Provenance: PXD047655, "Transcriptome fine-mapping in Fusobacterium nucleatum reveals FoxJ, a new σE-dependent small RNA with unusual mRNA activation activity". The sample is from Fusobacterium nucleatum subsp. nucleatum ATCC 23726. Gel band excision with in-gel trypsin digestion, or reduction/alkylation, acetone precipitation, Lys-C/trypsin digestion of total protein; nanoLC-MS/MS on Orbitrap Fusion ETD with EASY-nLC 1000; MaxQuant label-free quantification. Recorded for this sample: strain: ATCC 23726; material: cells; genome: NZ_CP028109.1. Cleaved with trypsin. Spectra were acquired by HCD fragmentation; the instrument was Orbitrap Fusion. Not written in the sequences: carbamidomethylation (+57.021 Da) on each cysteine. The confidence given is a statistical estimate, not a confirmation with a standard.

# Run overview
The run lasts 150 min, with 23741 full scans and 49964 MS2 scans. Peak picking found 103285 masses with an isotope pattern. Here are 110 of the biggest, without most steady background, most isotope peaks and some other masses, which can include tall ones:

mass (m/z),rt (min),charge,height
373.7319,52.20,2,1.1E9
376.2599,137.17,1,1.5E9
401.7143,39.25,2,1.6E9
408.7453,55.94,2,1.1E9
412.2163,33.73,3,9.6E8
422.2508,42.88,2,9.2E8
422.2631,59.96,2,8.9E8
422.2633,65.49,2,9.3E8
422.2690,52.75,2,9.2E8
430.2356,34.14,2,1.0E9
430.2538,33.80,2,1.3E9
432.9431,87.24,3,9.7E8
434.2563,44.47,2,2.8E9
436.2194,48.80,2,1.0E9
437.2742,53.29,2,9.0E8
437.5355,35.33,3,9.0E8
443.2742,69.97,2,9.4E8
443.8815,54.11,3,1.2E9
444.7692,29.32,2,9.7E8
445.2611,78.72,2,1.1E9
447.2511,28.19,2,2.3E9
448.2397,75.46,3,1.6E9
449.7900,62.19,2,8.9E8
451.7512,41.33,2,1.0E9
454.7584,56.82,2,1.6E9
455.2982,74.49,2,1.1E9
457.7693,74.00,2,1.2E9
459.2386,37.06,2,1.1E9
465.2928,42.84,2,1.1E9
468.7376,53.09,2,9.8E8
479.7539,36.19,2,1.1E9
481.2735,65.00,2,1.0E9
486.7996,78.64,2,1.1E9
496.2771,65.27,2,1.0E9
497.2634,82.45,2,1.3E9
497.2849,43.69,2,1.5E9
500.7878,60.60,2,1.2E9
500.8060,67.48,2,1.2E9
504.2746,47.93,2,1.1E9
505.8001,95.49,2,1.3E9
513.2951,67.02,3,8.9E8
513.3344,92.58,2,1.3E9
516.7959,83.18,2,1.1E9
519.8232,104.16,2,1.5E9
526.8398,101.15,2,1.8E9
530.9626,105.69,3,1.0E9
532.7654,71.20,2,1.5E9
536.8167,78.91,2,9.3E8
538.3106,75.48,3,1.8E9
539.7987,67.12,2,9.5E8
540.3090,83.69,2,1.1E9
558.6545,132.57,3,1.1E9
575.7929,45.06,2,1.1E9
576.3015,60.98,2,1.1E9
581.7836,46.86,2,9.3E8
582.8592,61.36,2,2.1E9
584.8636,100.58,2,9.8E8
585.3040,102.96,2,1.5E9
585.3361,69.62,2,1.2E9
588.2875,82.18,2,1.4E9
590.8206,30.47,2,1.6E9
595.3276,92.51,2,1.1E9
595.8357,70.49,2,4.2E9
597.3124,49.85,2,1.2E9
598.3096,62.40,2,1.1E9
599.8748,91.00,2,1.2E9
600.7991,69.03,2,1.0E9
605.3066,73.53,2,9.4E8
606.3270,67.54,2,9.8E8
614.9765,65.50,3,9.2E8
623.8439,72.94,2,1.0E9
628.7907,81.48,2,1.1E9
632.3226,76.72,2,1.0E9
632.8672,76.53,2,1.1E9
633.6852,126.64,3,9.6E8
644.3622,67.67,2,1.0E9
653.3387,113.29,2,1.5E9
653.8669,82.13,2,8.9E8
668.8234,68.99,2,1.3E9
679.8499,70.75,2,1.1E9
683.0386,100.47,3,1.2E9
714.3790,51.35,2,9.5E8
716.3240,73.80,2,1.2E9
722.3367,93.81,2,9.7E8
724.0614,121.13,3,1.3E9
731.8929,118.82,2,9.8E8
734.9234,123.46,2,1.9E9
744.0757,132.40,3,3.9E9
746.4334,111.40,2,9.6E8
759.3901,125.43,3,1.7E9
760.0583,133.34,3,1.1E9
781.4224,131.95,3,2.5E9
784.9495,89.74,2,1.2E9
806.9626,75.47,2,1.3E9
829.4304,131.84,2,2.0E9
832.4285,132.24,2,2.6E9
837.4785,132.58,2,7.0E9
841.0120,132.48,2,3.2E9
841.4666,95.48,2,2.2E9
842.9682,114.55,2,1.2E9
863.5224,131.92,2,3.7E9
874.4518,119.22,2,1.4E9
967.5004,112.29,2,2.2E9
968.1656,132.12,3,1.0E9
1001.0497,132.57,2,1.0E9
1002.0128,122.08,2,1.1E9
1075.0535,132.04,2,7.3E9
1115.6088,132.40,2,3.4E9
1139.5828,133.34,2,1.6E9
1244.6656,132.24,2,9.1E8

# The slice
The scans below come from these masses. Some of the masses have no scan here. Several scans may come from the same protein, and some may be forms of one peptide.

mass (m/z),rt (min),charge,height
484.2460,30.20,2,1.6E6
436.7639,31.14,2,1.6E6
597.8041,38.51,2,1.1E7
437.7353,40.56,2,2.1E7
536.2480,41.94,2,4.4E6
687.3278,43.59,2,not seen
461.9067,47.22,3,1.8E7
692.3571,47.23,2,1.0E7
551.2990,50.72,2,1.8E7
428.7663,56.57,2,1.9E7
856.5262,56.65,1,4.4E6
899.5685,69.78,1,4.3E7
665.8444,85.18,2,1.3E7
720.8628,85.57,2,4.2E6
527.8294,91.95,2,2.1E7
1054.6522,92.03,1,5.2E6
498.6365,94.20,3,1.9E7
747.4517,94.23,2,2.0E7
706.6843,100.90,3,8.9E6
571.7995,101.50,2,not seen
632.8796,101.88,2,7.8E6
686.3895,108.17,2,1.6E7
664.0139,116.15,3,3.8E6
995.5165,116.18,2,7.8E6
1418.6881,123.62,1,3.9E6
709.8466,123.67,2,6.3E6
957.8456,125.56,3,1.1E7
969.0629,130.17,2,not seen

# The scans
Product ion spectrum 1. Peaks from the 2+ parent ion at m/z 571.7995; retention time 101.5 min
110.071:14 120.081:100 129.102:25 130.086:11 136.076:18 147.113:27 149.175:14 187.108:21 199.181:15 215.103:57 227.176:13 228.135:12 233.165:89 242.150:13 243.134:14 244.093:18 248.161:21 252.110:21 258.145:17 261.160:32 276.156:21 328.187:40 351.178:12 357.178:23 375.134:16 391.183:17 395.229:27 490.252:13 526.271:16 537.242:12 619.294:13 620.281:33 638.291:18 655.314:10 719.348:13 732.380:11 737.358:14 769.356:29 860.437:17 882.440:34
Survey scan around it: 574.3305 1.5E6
Call: LFLNEMFTK
Estimated probability: 99%
From: Mannosyl-glycoprotein endo-beta-N-acetylglucosaminidase (HMPREF0397_1284, D5RDJ9)
Marked peaks: imm. F = 120.081, y1-H2O = 129.102, y1-NH3 = 130.086, y1 = 147.113, int. LN = 228.135, a2 = 233.165, int. NE = 244.093, y2 = 248.161, b2 = 261.160, int. LNE = 357.178, int. NEM = 375.134, y3 = 395.229, y4 = 526.271, y5-NH3 = 638.291, y5 = 655.314, y6 = 769.356, y7 = 882.440

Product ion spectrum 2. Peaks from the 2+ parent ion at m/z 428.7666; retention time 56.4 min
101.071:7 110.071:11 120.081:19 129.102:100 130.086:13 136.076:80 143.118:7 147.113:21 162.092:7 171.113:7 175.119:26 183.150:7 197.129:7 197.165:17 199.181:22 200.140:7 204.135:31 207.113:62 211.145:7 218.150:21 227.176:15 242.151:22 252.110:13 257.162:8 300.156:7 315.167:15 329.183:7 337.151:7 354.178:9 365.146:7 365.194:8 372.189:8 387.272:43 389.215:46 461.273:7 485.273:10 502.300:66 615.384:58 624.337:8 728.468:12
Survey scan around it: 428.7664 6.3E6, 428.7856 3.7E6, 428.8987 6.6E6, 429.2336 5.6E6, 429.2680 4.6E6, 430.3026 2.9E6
Call: AGILLGQGK
Estimated probability: 99%
From: Glycerol-3-phosphate dehydrogenase [NAD(P)+] (gpsA, Q8RF18)
Marked peaks: a2 = 101.071, y1-H2O = 129.102, y1-NH3 = 130.086, y1 = 147.113, y2 = 204.135, b3 = 242.151, y3-NH3 = 315.167, y4-NH3 = 372.189, y4 = 389.215, y5-NH3 = 485.273, y5 = 502.300, y6 = 615.384, y7 = 728.468

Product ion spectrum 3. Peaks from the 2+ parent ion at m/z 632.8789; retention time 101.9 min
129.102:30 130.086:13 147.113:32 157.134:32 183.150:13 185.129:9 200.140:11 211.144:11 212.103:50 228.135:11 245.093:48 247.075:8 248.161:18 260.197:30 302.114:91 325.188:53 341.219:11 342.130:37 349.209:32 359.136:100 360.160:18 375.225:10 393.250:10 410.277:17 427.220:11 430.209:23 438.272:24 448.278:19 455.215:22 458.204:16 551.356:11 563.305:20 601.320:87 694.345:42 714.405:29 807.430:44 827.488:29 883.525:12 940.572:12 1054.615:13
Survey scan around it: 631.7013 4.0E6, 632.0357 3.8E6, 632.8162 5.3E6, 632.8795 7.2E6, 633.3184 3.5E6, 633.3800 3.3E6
Call: LPNILLPEDIK
Estimated probability: 99%
From: Glycerol-3-phosphate dehydrogenase [NAD(P)+] (gpsA, Q8RF18)
Marked peaks: y1-H2O = 129.102, y1-NH3 = 130.086, y1 = 147.113, a2 = 183.150, b2 = 211.144, y2 = 260.197, b3 = 325.188, int. NIL = 341.219, int. PED = 342.130, y3 = 375.225, a4 = 410.277, b4 = 438.272, int. LPED = 455.215, b5 = 551.356, y5 = 601.320, y6 = 714.405, y7 = 827.488, y8 = 940.572, y9 = 1054.615

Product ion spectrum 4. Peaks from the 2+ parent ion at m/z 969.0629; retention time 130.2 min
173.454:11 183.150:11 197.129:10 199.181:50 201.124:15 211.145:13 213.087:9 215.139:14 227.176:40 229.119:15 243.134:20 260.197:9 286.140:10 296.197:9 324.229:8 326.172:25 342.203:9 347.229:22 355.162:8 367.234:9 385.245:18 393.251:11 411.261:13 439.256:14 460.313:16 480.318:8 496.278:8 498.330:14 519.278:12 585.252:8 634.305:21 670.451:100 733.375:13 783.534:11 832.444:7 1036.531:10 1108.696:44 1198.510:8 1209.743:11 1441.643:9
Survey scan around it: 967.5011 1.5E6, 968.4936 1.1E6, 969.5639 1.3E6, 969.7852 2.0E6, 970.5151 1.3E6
Call: LILDGSETPDIIPILSLK
Estimated probability: 90%
From: 3-phosphoshikimate 1-carboxyvinyltransferase (aroA, D5REH3)
Marked peaks: int. IP-CO = 183.150, a2 = 199.181, int. LS = 201.124, int. IP = 211.145, int. PD = 213.087, b2 = 227.176, int. LD = 229.119, y2 = 260.197, int. LDG = 286.140, int. IIP = 324.229, int. PDI = 326.172, int. ILD = 342.203, y3 = 347.229, int. PILS = 411.261, int. PDII = 439.256, y4 = 460.313, y6 = 670.451, y7 = 783.534, y10 = 1108.696, y11 = 1209.743

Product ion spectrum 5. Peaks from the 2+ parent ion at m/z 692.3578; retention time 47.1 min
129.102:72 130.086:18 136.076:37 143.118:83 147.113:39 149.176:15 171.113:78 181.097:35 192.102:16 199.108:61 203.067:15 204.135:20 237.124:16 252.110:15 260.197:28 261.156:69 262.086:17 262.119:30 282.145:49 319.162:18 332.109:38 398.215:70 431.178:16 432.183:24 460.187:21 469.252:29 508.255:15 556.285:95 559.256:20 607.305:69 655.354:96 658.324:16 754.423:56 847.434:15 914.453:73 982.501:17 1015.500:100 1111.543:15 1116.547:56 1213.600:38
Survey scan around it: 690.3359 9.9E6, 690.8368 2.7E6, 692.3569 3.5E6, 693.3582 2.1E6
Call: GIPTTCVVSAHNK
Estimated probability: 99%
From: Glycerol-3-phosphate dehydrogenase [NAD(P)+] (gpsA, Q8RF18)
Marked peaks: y1-H2O = 129.102, y1-NH3 = 130.086, a2 = 143.118, y1 = 147.113, b2 = 171.113, int. PT-H2O = 181.097, int. PT = 199.108, int. HN = 252.110, y2 = 261.156, int. TC = 262.086, y3 = 398.215, int. PTTC = 460.187, y4 = 469.252, y9^2 = 508.255, y5 = 556.285, int. PTTCV = 559.256, y11^2 = 607.305, y6 = 655.354, int. PTTCVV = 658.324, y7 = 754.423, y8 = 914.453, y9 = 1015.500, y10 = 1116.547, y11 = 1213.600

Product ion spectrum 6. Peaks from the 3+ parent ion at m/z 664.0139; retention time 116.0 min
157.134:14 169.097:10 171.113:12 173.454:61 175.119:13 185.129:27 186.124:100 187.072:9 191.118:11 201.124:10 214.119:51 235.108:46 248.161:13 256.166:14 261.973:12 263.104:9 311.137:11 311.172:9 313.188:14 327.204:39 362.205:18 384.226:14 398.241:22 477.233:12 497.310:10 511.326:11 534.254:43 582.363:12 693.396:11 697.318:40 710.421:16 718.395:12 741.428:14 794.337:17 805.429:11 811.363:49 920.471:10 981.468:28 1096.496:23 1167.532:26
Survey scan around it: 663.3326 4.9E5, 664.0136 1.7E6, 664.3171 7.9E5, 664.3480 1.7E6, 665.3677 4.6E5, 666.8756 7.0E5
Call: NVIALAAGIADGLNYGDNTK
Estimated probability: 99%
From: Glycerol-3-phosphate dehydrogenase [NAD(P)+] (gpsA, Q8RF18)
Marked peaks: int. IA-CO = 157.134, int. GI = 171.113, int. IA = 185.129, a2 = 186.124, int. AD = 187.072, b2 = 214.119, y2 = 248.161, int. ALA = 256.166, int. LAAG = 313.188, b3 = 327.204, y3 = 362.205, b4 = 398.241, y4 = 477.233, b5 = 511.326, y5 = 534.254, b6 = 582.363, b8-NH3 = 693.396, y6 = 697.318, b8 = 710.421, y7-NH3 = 794.337, y7 = 811.363, y9 = 981.468, y10 = 1096.496, y11 = 1167.532

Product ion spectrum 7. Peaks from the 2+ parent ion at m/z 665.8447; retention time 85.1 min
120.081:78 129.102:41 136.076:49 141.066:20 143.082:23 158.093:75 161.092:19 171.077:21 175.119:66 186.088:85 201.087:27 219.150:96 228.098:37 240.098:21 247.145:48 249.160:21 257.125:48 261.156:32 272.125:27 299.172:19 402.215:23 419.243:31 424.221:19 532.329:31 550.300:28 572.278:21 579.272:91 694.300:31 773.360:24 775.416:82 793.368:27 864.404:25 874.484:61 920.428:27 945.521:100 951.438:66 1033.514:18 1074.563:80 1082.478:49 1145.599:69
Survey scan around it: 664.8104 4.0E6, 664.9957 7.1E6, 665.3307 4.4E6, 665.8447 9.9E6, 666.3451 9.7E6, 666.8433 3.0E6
Call: NAAEAVNELMIR
Estimated probability: 99%
From: Glycerol-3-phosphate dehydrogenase [NAD(P)+] (gpsA, Q8RF18)
Marked peaks: int. AA = 143.082, a2 = 158.093, y1 = 175.119, b2 = 186.088, int. AE = 201.087, b3-NH3 = 240.098, b3 = 257.125, int. AAE = 272.125, y3-NH3 = 402.215, y3 = 419.243, y4 = 532.329, y6 = 775.416, y7 = 874.484, y8 = 945.521, y9 = 1074.563, y10 = 1145.599
Further peaks fit a co-eluting peptide: VFMSAVDCPFR (2+, m/z 664.81): b2 = 247.145, y4 = 579.272, y5 = 694.300, y6 = 793.368, y7 = 864.404, y8 = 951.438, y9 = 1082.478

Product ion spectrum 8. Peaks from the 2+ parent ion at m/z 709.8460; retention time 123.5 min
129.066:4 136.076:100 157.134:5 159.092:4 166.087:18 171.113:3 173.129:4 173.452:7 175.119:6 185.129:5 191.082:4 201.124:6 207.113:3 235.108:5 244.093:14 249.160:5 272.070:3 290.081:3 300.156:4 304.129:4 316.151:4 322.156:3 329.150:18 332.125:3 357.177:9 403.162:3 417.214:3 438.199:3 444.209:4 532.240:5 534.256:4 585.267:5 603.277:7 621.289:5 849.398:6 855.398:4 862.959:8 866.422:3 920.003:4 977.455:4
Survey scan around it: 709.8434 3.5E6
Call: IADSFSLDQIYF
Estimated probability: 99%
From: glutamate formimidoyltransferase (ftcD, D5RDB8)
Marked peaks: imm. Y = 136.076, a2 = 157.134, y1 = 166.087, int. SL-CO = 173.129, b2 = 185.129, int. SL = 201.124, int. SF-CO = 207.113, int. SF = 235.108, int. DQ = 244.093, b3 = 300.156, int. SLD = 316.151, y2 = 329.150, int. LDQ = 357.177, int. SLDQ = 444.209, b5 = 534.256, b6-H2O = 603.277, b6 = 621.289, b8 = 849.398, b9 = 977.455

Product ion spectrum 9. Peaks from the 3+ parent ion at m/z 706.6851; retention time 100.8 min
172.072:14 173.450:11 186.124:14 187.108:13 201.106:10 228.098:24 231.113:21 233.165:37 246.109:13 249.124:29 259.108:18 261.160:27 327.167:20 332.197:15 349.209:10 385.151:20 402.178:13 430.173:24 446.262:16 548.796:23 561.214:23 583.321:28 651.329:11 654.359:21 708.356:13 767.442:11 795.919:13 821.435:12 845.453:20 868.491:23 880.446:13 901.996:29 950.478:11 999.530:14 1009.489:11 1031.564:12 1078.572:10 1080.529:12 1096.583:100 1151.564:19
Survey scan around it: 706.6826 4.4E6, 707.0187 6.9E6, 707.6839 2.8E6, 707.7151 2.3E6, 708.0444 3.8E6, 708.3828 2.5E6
Call: EFGNMVSASVPMTLAHGLEK
Estimated probability: 90%
From: 3-oxoacyl-(Acyl carrier protein) synthase III (fabH2, D5RCS7)
Marked peaks: int. GN = 172.072, int. VS = 187.108, int. SAS-H2O = 228.098, int. SAS = 246.109, a2 = 249.124, b2-H2O = 259.108, int. GNMV = 402.178, b4-H2O = 430.173, y4 = 446.262, y10^2 = 548.796, b5-H2O = 561.214, y5 = 583.321, int. PMTLAH = 651.329, y6 = 654.359, y7 = 767.442, y8 = 868.491, y9 = 999.530, y10-H2O = 1078.572, y10 = 1096.583

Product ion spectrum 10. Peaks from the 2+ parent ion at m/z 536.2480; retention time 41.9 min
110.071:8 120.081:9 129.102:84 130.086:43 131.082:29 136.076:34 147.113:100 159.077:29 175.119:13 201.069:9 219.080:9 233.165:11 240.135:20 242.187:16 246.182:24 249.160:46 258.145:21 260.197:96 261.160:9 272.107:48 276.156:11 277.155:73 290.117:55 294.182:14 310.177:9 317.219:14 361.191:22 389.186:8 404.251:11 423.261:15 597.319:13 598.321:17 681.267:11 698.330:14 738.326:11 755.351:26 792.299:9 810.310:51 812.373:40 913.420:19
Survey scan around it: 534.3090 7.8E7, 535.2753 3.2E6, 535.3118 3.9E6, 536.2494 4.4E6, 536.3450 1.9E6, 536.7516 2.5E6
Call: SATGGYSCIR
Estimated probability: 99%
From: glutamate formimidoyltransferase (ftcD, D5RDB8)
Marked peaks: a2 = 131.082, imm. Y = 136.076, b2 = 159.077, y1 = 175.119, y5 = 698.330, y6-NH3 = 738.326, y6 = 755.351, y7 = 812.373, y8 = 913.420

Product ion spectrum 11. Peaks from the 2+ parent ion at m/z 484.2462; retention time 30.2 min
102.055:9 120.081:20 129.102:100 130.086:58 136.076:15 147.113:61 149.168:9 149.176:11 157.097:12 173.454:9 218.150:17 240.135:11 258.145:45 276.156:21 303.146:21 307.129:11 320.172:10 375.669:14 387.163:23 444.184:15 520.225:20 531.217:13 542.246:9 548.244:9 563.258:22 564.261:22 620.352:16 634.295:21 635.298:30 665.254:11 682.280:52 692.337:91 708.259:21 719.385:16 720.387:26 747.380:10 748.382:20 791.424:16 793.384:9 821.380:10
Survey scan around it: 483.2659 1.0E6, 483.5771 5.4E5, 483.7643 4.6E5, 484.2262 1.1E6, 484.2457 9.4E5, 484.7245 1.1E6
Call: YRISGDEK
Estimated probability: 55%
Next best: anything else (prob. 45%)
From: 3-oxoacyl-(Acyl carrier protein) synthase III (fabH2, D5RCS7), if the peptide is right
Marked peaks: imm. E = 102.055, y1-H2O = 129.102, y1-NH3 = 130.086, imm. Y = 136.076, y1 = 147.113, y2-H2O = 258.145, y2 = 276.156, b2-NH3 = 303.146, b2 = 320.172, b6 = 692.337, a7 = 793.384, b7 = 821.380

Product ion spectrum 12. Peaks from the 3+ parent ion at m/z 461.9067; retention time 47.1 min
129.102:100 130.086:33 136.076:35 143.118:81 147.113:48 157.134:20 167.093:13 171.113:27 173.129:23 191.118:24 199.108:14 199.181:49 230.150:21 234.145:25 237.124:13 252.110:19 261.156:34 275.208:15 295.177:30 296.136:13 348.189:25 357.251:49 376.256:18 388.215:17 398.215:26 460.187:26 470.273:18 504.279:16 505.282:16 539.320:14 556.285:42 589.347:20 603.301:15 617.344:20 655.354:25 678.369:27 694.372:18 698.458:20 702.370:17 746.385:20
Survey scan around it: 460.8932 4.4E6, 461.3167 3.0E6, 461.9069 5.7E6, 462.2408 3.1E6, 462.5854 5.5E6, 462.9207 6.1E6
Same neutral mass as scan 5, in a different charge state and at about the same time. The peaks in common include scan 5's b2, y1, y2, y3, y5 and y6.
Call: GIPTTCVVSAHNK
Estimated probability: 99%
From: Glycerol-3-phosphate dehydrogenase [NAD(P)+] (gpsA, Q8RF18)
Marked peaks: y1-H2O = 129.102, y1-NH3 = 130.086, a2 = 143.118, y1 = 147.113, b2 = 171.113, y2 = 261.156, int. SAH = 296.136, y3 = 398.215, int. PTTC = 460.187, y5 = 556.285, y6 = 655.354
Further peaks fit a co-eluting peptide: AIREFETYTKK (3+, m/z 462.59): y2 = 275.208, y3 = 376.256, b4 = 470.273, y4 = 539.320, b5 = 617.344, b6 = 746.385

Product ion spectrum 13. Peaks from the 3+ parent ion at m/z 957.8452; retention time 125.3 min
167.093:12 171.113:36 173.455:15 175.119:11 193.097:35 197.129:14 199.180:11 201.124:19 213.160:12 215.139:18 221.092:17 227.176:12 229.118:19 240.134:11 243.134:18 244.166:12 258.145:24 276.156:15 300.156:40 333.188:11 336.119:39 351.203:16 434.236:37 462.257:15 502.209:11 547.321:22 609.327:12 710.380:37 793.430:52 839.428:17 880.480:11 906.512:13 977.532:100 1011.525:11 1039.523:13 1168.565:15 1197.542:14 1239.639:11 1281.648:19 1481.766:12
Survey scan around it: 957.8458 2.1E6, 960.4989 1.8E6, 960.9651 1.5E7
Call: no peptide assigned
Some peaks fit a peptide that may have been co-isolated: VGDTVEVLITGLSEEEDDQEYITASR (3+, m/z 956.80): y1 = 175.119, y3 = 333.188, y4 = 434.236, y5 = 547.321, y6 = 710.380, y7 = 839.428, y10 = 1197.542

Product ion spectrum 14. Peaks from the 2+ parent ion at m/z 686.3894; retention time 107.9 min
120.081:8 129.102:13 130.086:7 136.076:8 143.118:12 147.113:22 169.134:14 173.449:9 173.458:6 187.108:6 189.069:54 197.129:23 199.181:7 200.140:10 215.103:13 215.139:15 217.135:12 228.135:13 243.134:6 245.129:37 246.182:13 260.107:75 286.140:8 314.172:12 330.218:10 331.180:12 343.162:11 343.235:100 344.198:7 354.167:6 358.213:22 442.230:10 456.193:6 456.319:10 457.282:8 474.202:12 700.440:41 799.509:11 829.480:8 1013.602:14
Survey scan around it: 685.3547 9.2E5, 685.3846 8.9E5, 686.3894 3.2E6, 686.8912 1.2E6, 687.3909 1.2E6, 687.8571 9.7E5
Call: MGAVDVVPFIPVK
Estimated probability: 99%
From: glutamate formimidoyltransferase (ftcD, D5RDB8)
Marked peaks: imm. F = 120.081, y1-H2O = 129.102, y1-NH3 = 130.086, y1 = 147.113, int. VP-CO = 169.134, int. VD-CO = 187.108, b2 = 189.069, int. VP = 197.129, int. VD = 215.103, int. PF-CO = 217.135, int. GAV = 228.135, int. PF = 245.129, y2 = 246.182, b3 = 260.107, int. AVD = 286.140, int. VDV = 314.172, int. GAVD = 343.162, y3 = 343.235, int. VPF = 344.198, int. PFI = 358.213, b5-H2O = 456.193, y4 = 456.319, int. VPFI = 457.282, b5 = 474.202, y6 = 700.440, y7 = 799.509, y9 = 1013.602

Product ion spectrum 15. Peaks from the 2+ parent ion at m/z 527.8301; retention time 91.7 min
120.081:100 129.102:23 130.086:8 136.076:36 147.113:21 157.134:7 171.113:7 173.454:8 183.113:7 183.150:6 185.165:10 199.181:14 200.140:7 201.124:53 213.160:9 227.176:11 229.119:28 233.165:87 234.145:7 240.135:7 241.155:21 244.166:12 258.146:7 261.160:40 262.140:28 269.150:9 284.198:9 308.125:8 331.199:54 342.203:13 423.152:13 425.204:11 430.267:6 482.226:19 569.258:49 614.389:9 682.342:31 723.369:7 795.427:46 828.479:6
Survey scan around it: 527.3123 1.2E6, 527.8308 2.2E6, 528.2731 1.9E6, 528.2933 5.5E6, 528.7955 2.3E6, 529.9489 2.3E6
Call: DILVLAVPSK
Estimated probability: 99%
From: Glycerol-3-phosphate dehydrogenase [NAD(P)+] (gpsA, Q8RF18)
Marked peaks: y1-H2O = 129.102, y1-NH3 = 130.086, y1 = 147.113, a2 = 201.124, b2 = 229.119, y2 = 234.145, int. VLA = 284.198, y3 = 331.199, b3 = 342.203, y4 = 430.267, y6 = 614.389
Further peaks fit a co-eluting peptide: FLLLSGYDK (2+, m/z 528.29): b2 = 261.160, y2 = 262.140, y3 = 425.204, y4 = 482.226, y5 = 569.258, y6 = 682.342, y7 = 795.427

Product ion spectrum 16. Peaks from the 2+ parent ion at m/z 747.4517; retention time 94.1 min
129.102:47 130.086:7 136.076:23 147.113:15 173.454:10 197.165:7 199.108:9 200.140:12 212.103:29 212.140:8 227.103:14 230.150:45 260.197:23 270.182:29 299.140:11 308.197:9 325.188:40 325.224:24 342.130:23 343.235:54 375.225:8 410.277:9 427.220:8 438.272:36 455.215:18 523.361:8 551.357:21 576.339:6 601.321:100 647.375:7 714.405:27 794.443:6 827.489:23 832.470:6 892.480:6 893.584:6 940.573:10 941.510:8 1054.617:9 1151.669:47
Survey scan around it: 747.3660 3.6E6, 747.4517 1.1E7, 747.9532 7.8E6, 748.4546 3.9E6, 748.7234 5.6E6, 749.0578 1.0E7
Relative to scan 3, the neutral mass is about 229.15 Da heavier. The peaks in common include that scan's y1, y2, y3, y5, y6, y7, y8 and y9.
Call: TKLPNILLPEDIK
Estimated probability: 99%
From: Glycerol-3-phosphate dehydrogenase [NAD(P)+] (gpsA, Q8RF18)
Marked peaks: y1-H2O = 129.102, y1-NH3 = 130.086, y1 = 147.113, int. PE-CO = 199.108, int. PN = 212.103, b2-H2O = 212.140, int. PE = 227.103, b2 = 230.150, y2 = 260.197, int. LPN = 325.188, b3-H2O = 325.224, int. PED = 342.130, b3 = 343.235, y3 = 375.225, int. LPNI = 438.272, int. LPED = 455.215, int. PNILL = 551.357, y10^2 = 576.339, y5 = 601.321, y6 = 714.405, y7 = 827.489, b8 = 893.584, y8 = 940.573, y9 = 1054.617, y10 = 1151.669

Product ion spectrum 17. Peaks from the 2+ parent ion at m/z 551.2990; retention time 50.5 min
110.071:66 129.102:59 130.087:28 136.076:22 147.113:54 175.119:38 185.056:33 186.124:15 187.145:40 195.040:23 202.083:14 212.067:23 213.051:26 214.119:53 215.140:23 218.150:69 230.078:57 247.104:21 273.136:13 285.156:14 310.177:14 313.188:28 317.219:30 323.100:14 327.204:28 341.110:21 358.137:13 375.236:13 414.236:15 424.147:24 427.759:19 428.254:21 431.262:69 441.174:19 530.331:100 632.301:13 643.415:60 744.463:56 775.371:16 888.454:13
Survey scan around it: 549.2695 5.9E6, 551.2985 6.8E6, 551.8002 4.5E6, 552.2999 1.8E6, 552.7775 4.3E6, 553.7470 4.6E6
Call: DNQTIVNVAK
Estimated probability: 99%
From: a variant or close relative of Glycerol-3-phosphate dehydrogenase [NAD(P)+] (gpsA, Q8RF18)
Marked peaks: y1-H2O = 129.102, y1-NH3 = 130.087, y1 = 147.113, int. VN-CO = 186.124, int. TI-CO = 187.145, a2 = 202.083, b2-H2O = 212.067, b2-NH3 = 213.051, int. VN = 214.119, int. TI = 215.140, y2 = 218.150, b2 = 230.078, int. NVA = 285.156, int. VNV = 313.188, y3 = 317.219, int. IVN = 327.204, b3-NH3 = 341.110, b3 = 358.137, y4-NH3 = 414.236, y8-H2O^2 = 427.759, y8-NH3^2 = 428.254, y4 = 431.262, b4-H2O = 441.174, y5 = 530.331, y6 = 643.415, y7 = 744.463

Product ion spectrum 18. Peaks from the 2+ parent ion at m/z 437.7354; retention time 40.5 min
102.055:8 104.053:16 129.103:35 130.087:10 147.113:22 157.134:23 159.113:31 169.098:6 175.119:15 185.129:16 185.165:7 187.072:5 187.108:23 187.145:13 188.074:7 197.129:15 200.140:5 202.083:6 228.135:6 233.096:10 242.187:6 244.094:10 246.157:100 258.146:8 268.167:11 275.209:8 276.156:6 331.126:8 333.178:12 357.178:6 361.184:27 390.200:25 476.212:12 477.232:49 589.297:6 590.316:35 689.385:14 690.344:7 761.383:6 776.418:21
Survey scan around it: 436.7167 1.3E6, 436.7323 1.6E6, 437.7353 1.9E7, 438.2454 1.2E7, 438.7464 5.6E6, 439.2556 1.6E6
Call: IKNNEEK
Estimated probability: 60%
Next best: GNLISNEK (prob. 10%); anything else (prob. 30%)
The fragments do not clearly separate these candidates.
Marked peaks (best match): imm. E = 102.055, y1-H2O = 129.103, y1-NH3 = 130.087, y1 = 147.113, b2 = 242.187, y2-H2O = 258.146, y2 = 276.156, y6 = 761.383

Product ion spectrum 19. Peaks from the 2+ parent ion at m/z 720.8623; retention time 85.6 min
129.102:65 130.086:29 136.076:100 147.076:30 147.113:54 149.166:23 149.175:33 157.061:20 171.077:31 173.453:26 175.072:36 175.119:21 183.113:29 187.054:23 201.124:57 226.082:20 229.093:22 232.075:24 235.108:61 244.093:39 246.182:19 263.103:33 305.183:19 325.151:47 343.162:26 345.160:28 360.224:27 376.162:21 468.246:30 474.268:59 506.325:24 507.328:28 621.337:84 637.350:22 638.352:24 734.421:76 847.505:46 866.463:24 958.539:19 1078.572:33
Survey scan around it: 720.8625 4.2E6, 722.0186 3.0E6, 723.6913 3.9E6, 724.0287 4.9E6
Call: EVNMVVEGIYSAK picked at isotope +2
Estimated probability: 80%
Next best: ENVMVVEGIYSAK picked at isotope +2 (prob. 5%); anything else (prob. 15%)
These differ by one swap of neighbours.
From: Glycerol-3-phosphate dehydrogenase [NAD(P)+] (gpsA, Q8RF18), if the peptide is right
Marked peaks (best match): y1-H2O = 129.102, y1-NH3 = 130.086, imm. Y = 136.076, y1 = 147.113, a2 = 201.124, y3 = 305.183, b3-H2O = 325.151, b3 = 343.162, int. VNM = 345.160, y4 = 468.246, y9-H2O^2 = 474.268, y6 = 638.352, y8 = 866.463

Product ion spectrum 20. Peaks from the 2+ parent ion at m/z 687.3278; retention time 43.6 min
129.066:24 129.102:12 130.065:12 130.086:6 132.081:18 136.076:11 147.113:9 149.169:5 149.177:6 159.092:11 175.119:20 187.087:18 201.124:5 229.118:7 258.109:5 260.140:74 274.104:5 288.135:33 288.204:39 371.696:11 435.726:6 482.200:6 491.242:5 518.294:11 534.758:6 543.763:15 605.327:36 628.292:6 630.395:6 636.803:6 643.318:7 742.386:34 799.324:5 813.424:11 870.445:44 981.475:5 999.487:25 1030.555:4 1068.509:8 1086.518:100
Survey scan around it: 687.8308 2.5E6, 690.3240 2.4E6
Call: TWSEGAHSTEIR
Estimated probability: 99%
From: 3-oxoacyl-(Acyl carrier protein) synthase III (fabH2, D5RCS7)
Marked peaks: int. GA = 129.066, imm. W = 159.092, y1 = 175.119, int. EGA = 258.109, a2 = 260.140, int. SEG = 274.104, b2 = 288.135, y2 = 288.204, y6^2 = 371.696, y8^2 = 435.726, y9-H2O^2 = 491.242, y4 = 518.294, y10-H2O^2 = 534.758, y10^2 = 543.763, y5 = 605.327, y11-NH3^2 = 628.292, y11^2 = 636.803, y6 = 742.386, y7 = 813.424, y8 = 870.445, y9-H2O = 981.475, y9 = 999.487, y10-H2O = 1068.509, y10 = 1086.518

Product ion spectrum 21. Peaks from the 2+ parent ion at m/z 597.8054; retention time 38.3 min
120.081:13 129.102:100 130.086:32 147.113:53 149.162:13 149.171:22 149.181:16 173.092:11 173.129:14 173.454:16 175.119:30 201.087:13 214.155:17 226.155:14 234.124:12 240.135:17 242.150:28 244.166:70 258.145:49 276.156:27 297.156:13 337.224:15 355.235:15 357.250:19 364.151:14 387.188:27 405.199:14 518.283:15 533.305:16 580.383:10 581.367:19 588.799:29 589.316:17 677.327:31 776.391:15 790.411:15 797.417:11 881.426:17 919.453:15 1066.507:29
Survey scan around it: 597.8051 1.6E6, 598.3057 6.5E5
Call: KGQYEALEEK
Estimated probability: 99%
From: glutamate formimidoyltransferase (ftcD, D5RDB8)
Marked peaks: y1-H2O = 129.102, y1-NH3 = 130.086, y1 = 147.113, int. EA-CO = 173.092, int. EA = 201.087, y2-H2O = 258.145, y2 = 276.156, b3-NH3 = 297.156, int. YEA = 364.151, y3-H2O = 387.188, y3 = 405.199, y4 = 518.283, precursor-H2O^2 = 588.799, y5 = 589.316, b6 = 677.327, b7 = 790.411, y7 = 881.426, b8 = 919.453, y9 = 1066.507

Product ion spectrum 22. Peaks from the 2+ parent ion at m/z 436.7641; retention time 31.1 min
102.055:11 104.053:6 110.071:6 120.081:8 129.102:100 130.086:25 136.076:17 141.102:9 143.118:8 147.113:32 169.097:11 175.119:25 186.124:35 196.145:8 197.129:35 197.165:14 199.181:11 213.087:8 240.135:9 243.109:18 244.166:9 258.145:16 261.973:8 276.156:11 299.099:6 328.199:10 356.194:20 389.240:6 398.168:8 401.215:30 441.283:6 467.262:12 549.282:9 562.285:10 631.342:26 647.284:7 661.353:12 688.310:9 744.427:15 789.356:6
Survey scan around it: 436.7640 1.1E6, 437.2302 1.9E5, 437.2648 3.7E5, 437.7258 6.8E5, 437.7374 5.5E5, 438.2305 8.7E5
Call: KLGANIEK
Estimated probability: 99%
From: 3-phosphoshikimate 1-carboxyvinyltransferase (aroA, D5REH3)
Marked peaks: imm. E = 102.055, y1-H2O = 129.102, y1-NH3 = 130.086, y1 = 147.113, int. GAN = 243.109, y2-H2O = 258.145, y2 = 276.156, int. LGAN = 356.194, y3 = 389.240, b5-NH3 = 467.262, y6 = 631.342, y7 = 744.427

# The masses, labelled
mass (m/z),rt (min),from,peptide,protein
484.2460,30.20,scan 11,YRISGDEK (uncertain),"fabH2, if the peptide is right"
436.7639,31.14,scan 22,KLGANIEK,aroA
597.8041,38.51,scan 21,KGQYEALEEK,ftcD
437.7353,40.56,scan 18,IKNNEEK (uncertain),-
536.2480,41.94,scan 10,SATGGYSCIR,ftcD
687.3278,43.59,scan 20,TWSEGAHSTEIR,fabH2
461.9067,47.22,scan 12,GIPTTCVVSAHNK,gpsA
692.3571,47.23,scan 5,GIPTTCVVSAHNK,gpsA
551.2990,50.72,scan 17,DNQTIVNVAK,a variant or close relative of gpsA
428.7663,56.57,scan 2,AGILLGQGK,gpsA
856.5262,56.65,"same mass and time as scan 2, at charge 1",AGILLGQGK,gpsA
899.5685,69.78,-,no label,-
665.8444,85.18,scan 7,NAAEAVNELMIR,gpsA
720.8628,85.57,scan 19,EVNMVVEGIYSAK picked at isotope +2 (uncertain),"gpsA, if the peptide is right"
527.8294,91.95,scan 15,DILVLAVPSK,gpsA
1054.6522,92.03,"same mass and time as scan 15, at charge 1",DILVLAVPSK,gpsA
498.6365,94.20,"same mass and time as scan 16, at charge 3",TKLPNILLPEDIK,gpsA
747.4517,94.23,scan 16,TKLPNILLPEDIK,gpsA
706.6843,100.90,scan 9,EFGNMVSASVPMTLAHGLEK,fabH2
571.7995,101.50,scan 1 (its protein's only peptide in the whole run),LFLNEMFTK,Mannosyl-glycoprotein endo-beta-N-acetylglucosaminidase (D5RDJ9) (rests on one peptide)
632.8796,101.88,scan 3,LPNILLPEDIK,gpsA
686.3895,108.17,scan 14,MGAVDVVPFIPVK,ftcD
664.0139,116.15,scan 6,NVIALAAGIADGLNYGDNTK,gpsA
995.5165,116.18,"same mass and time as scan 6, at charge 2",NVIALAAGIADGLNYGDNTK,gpsA
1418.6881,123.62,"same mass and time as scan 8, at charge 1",IADSFSLDQIYF,ftcD
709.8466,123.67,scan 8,IADSFSLDQIYF,ftcD
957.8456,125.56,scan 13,no label,-
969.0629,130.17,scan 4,LILDGSETPDIIPILSLK,aroA

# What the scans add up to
- Scans 2, 3, 5, 6, 7, 12, 15, 16 and 17: 8 peptides of Glycerol-3-phosphate dehydrogenase [NAD(P)+] (gpsA, Q8RF18) or of its close relatives. Scan 19 may belong here too.
- Scans 4 and 22: 2 peptides of 3-phosphoshikimate 1-carboxyvinyltransferase (aroA, D5REH3). These scans cover residues 61-68 and 289-306 of its 423 residues.
- Scans 8, 10, 14 and 21: 4 peptides of glutamate formimidoyltransferase (ftcD, D5RDB8). These scans cover residues 85-97, 142-151, 205-214 and 282-293 of its 293 residues.
- Scans 9 and 20: 2 peptides of 3-oxoacyl-(Acyl carrier protein) synthase III (fabH2, D5RCS7). These scans cover residues 166-177 and 263-282 of its 309 residues. Scan 11 may belong here too.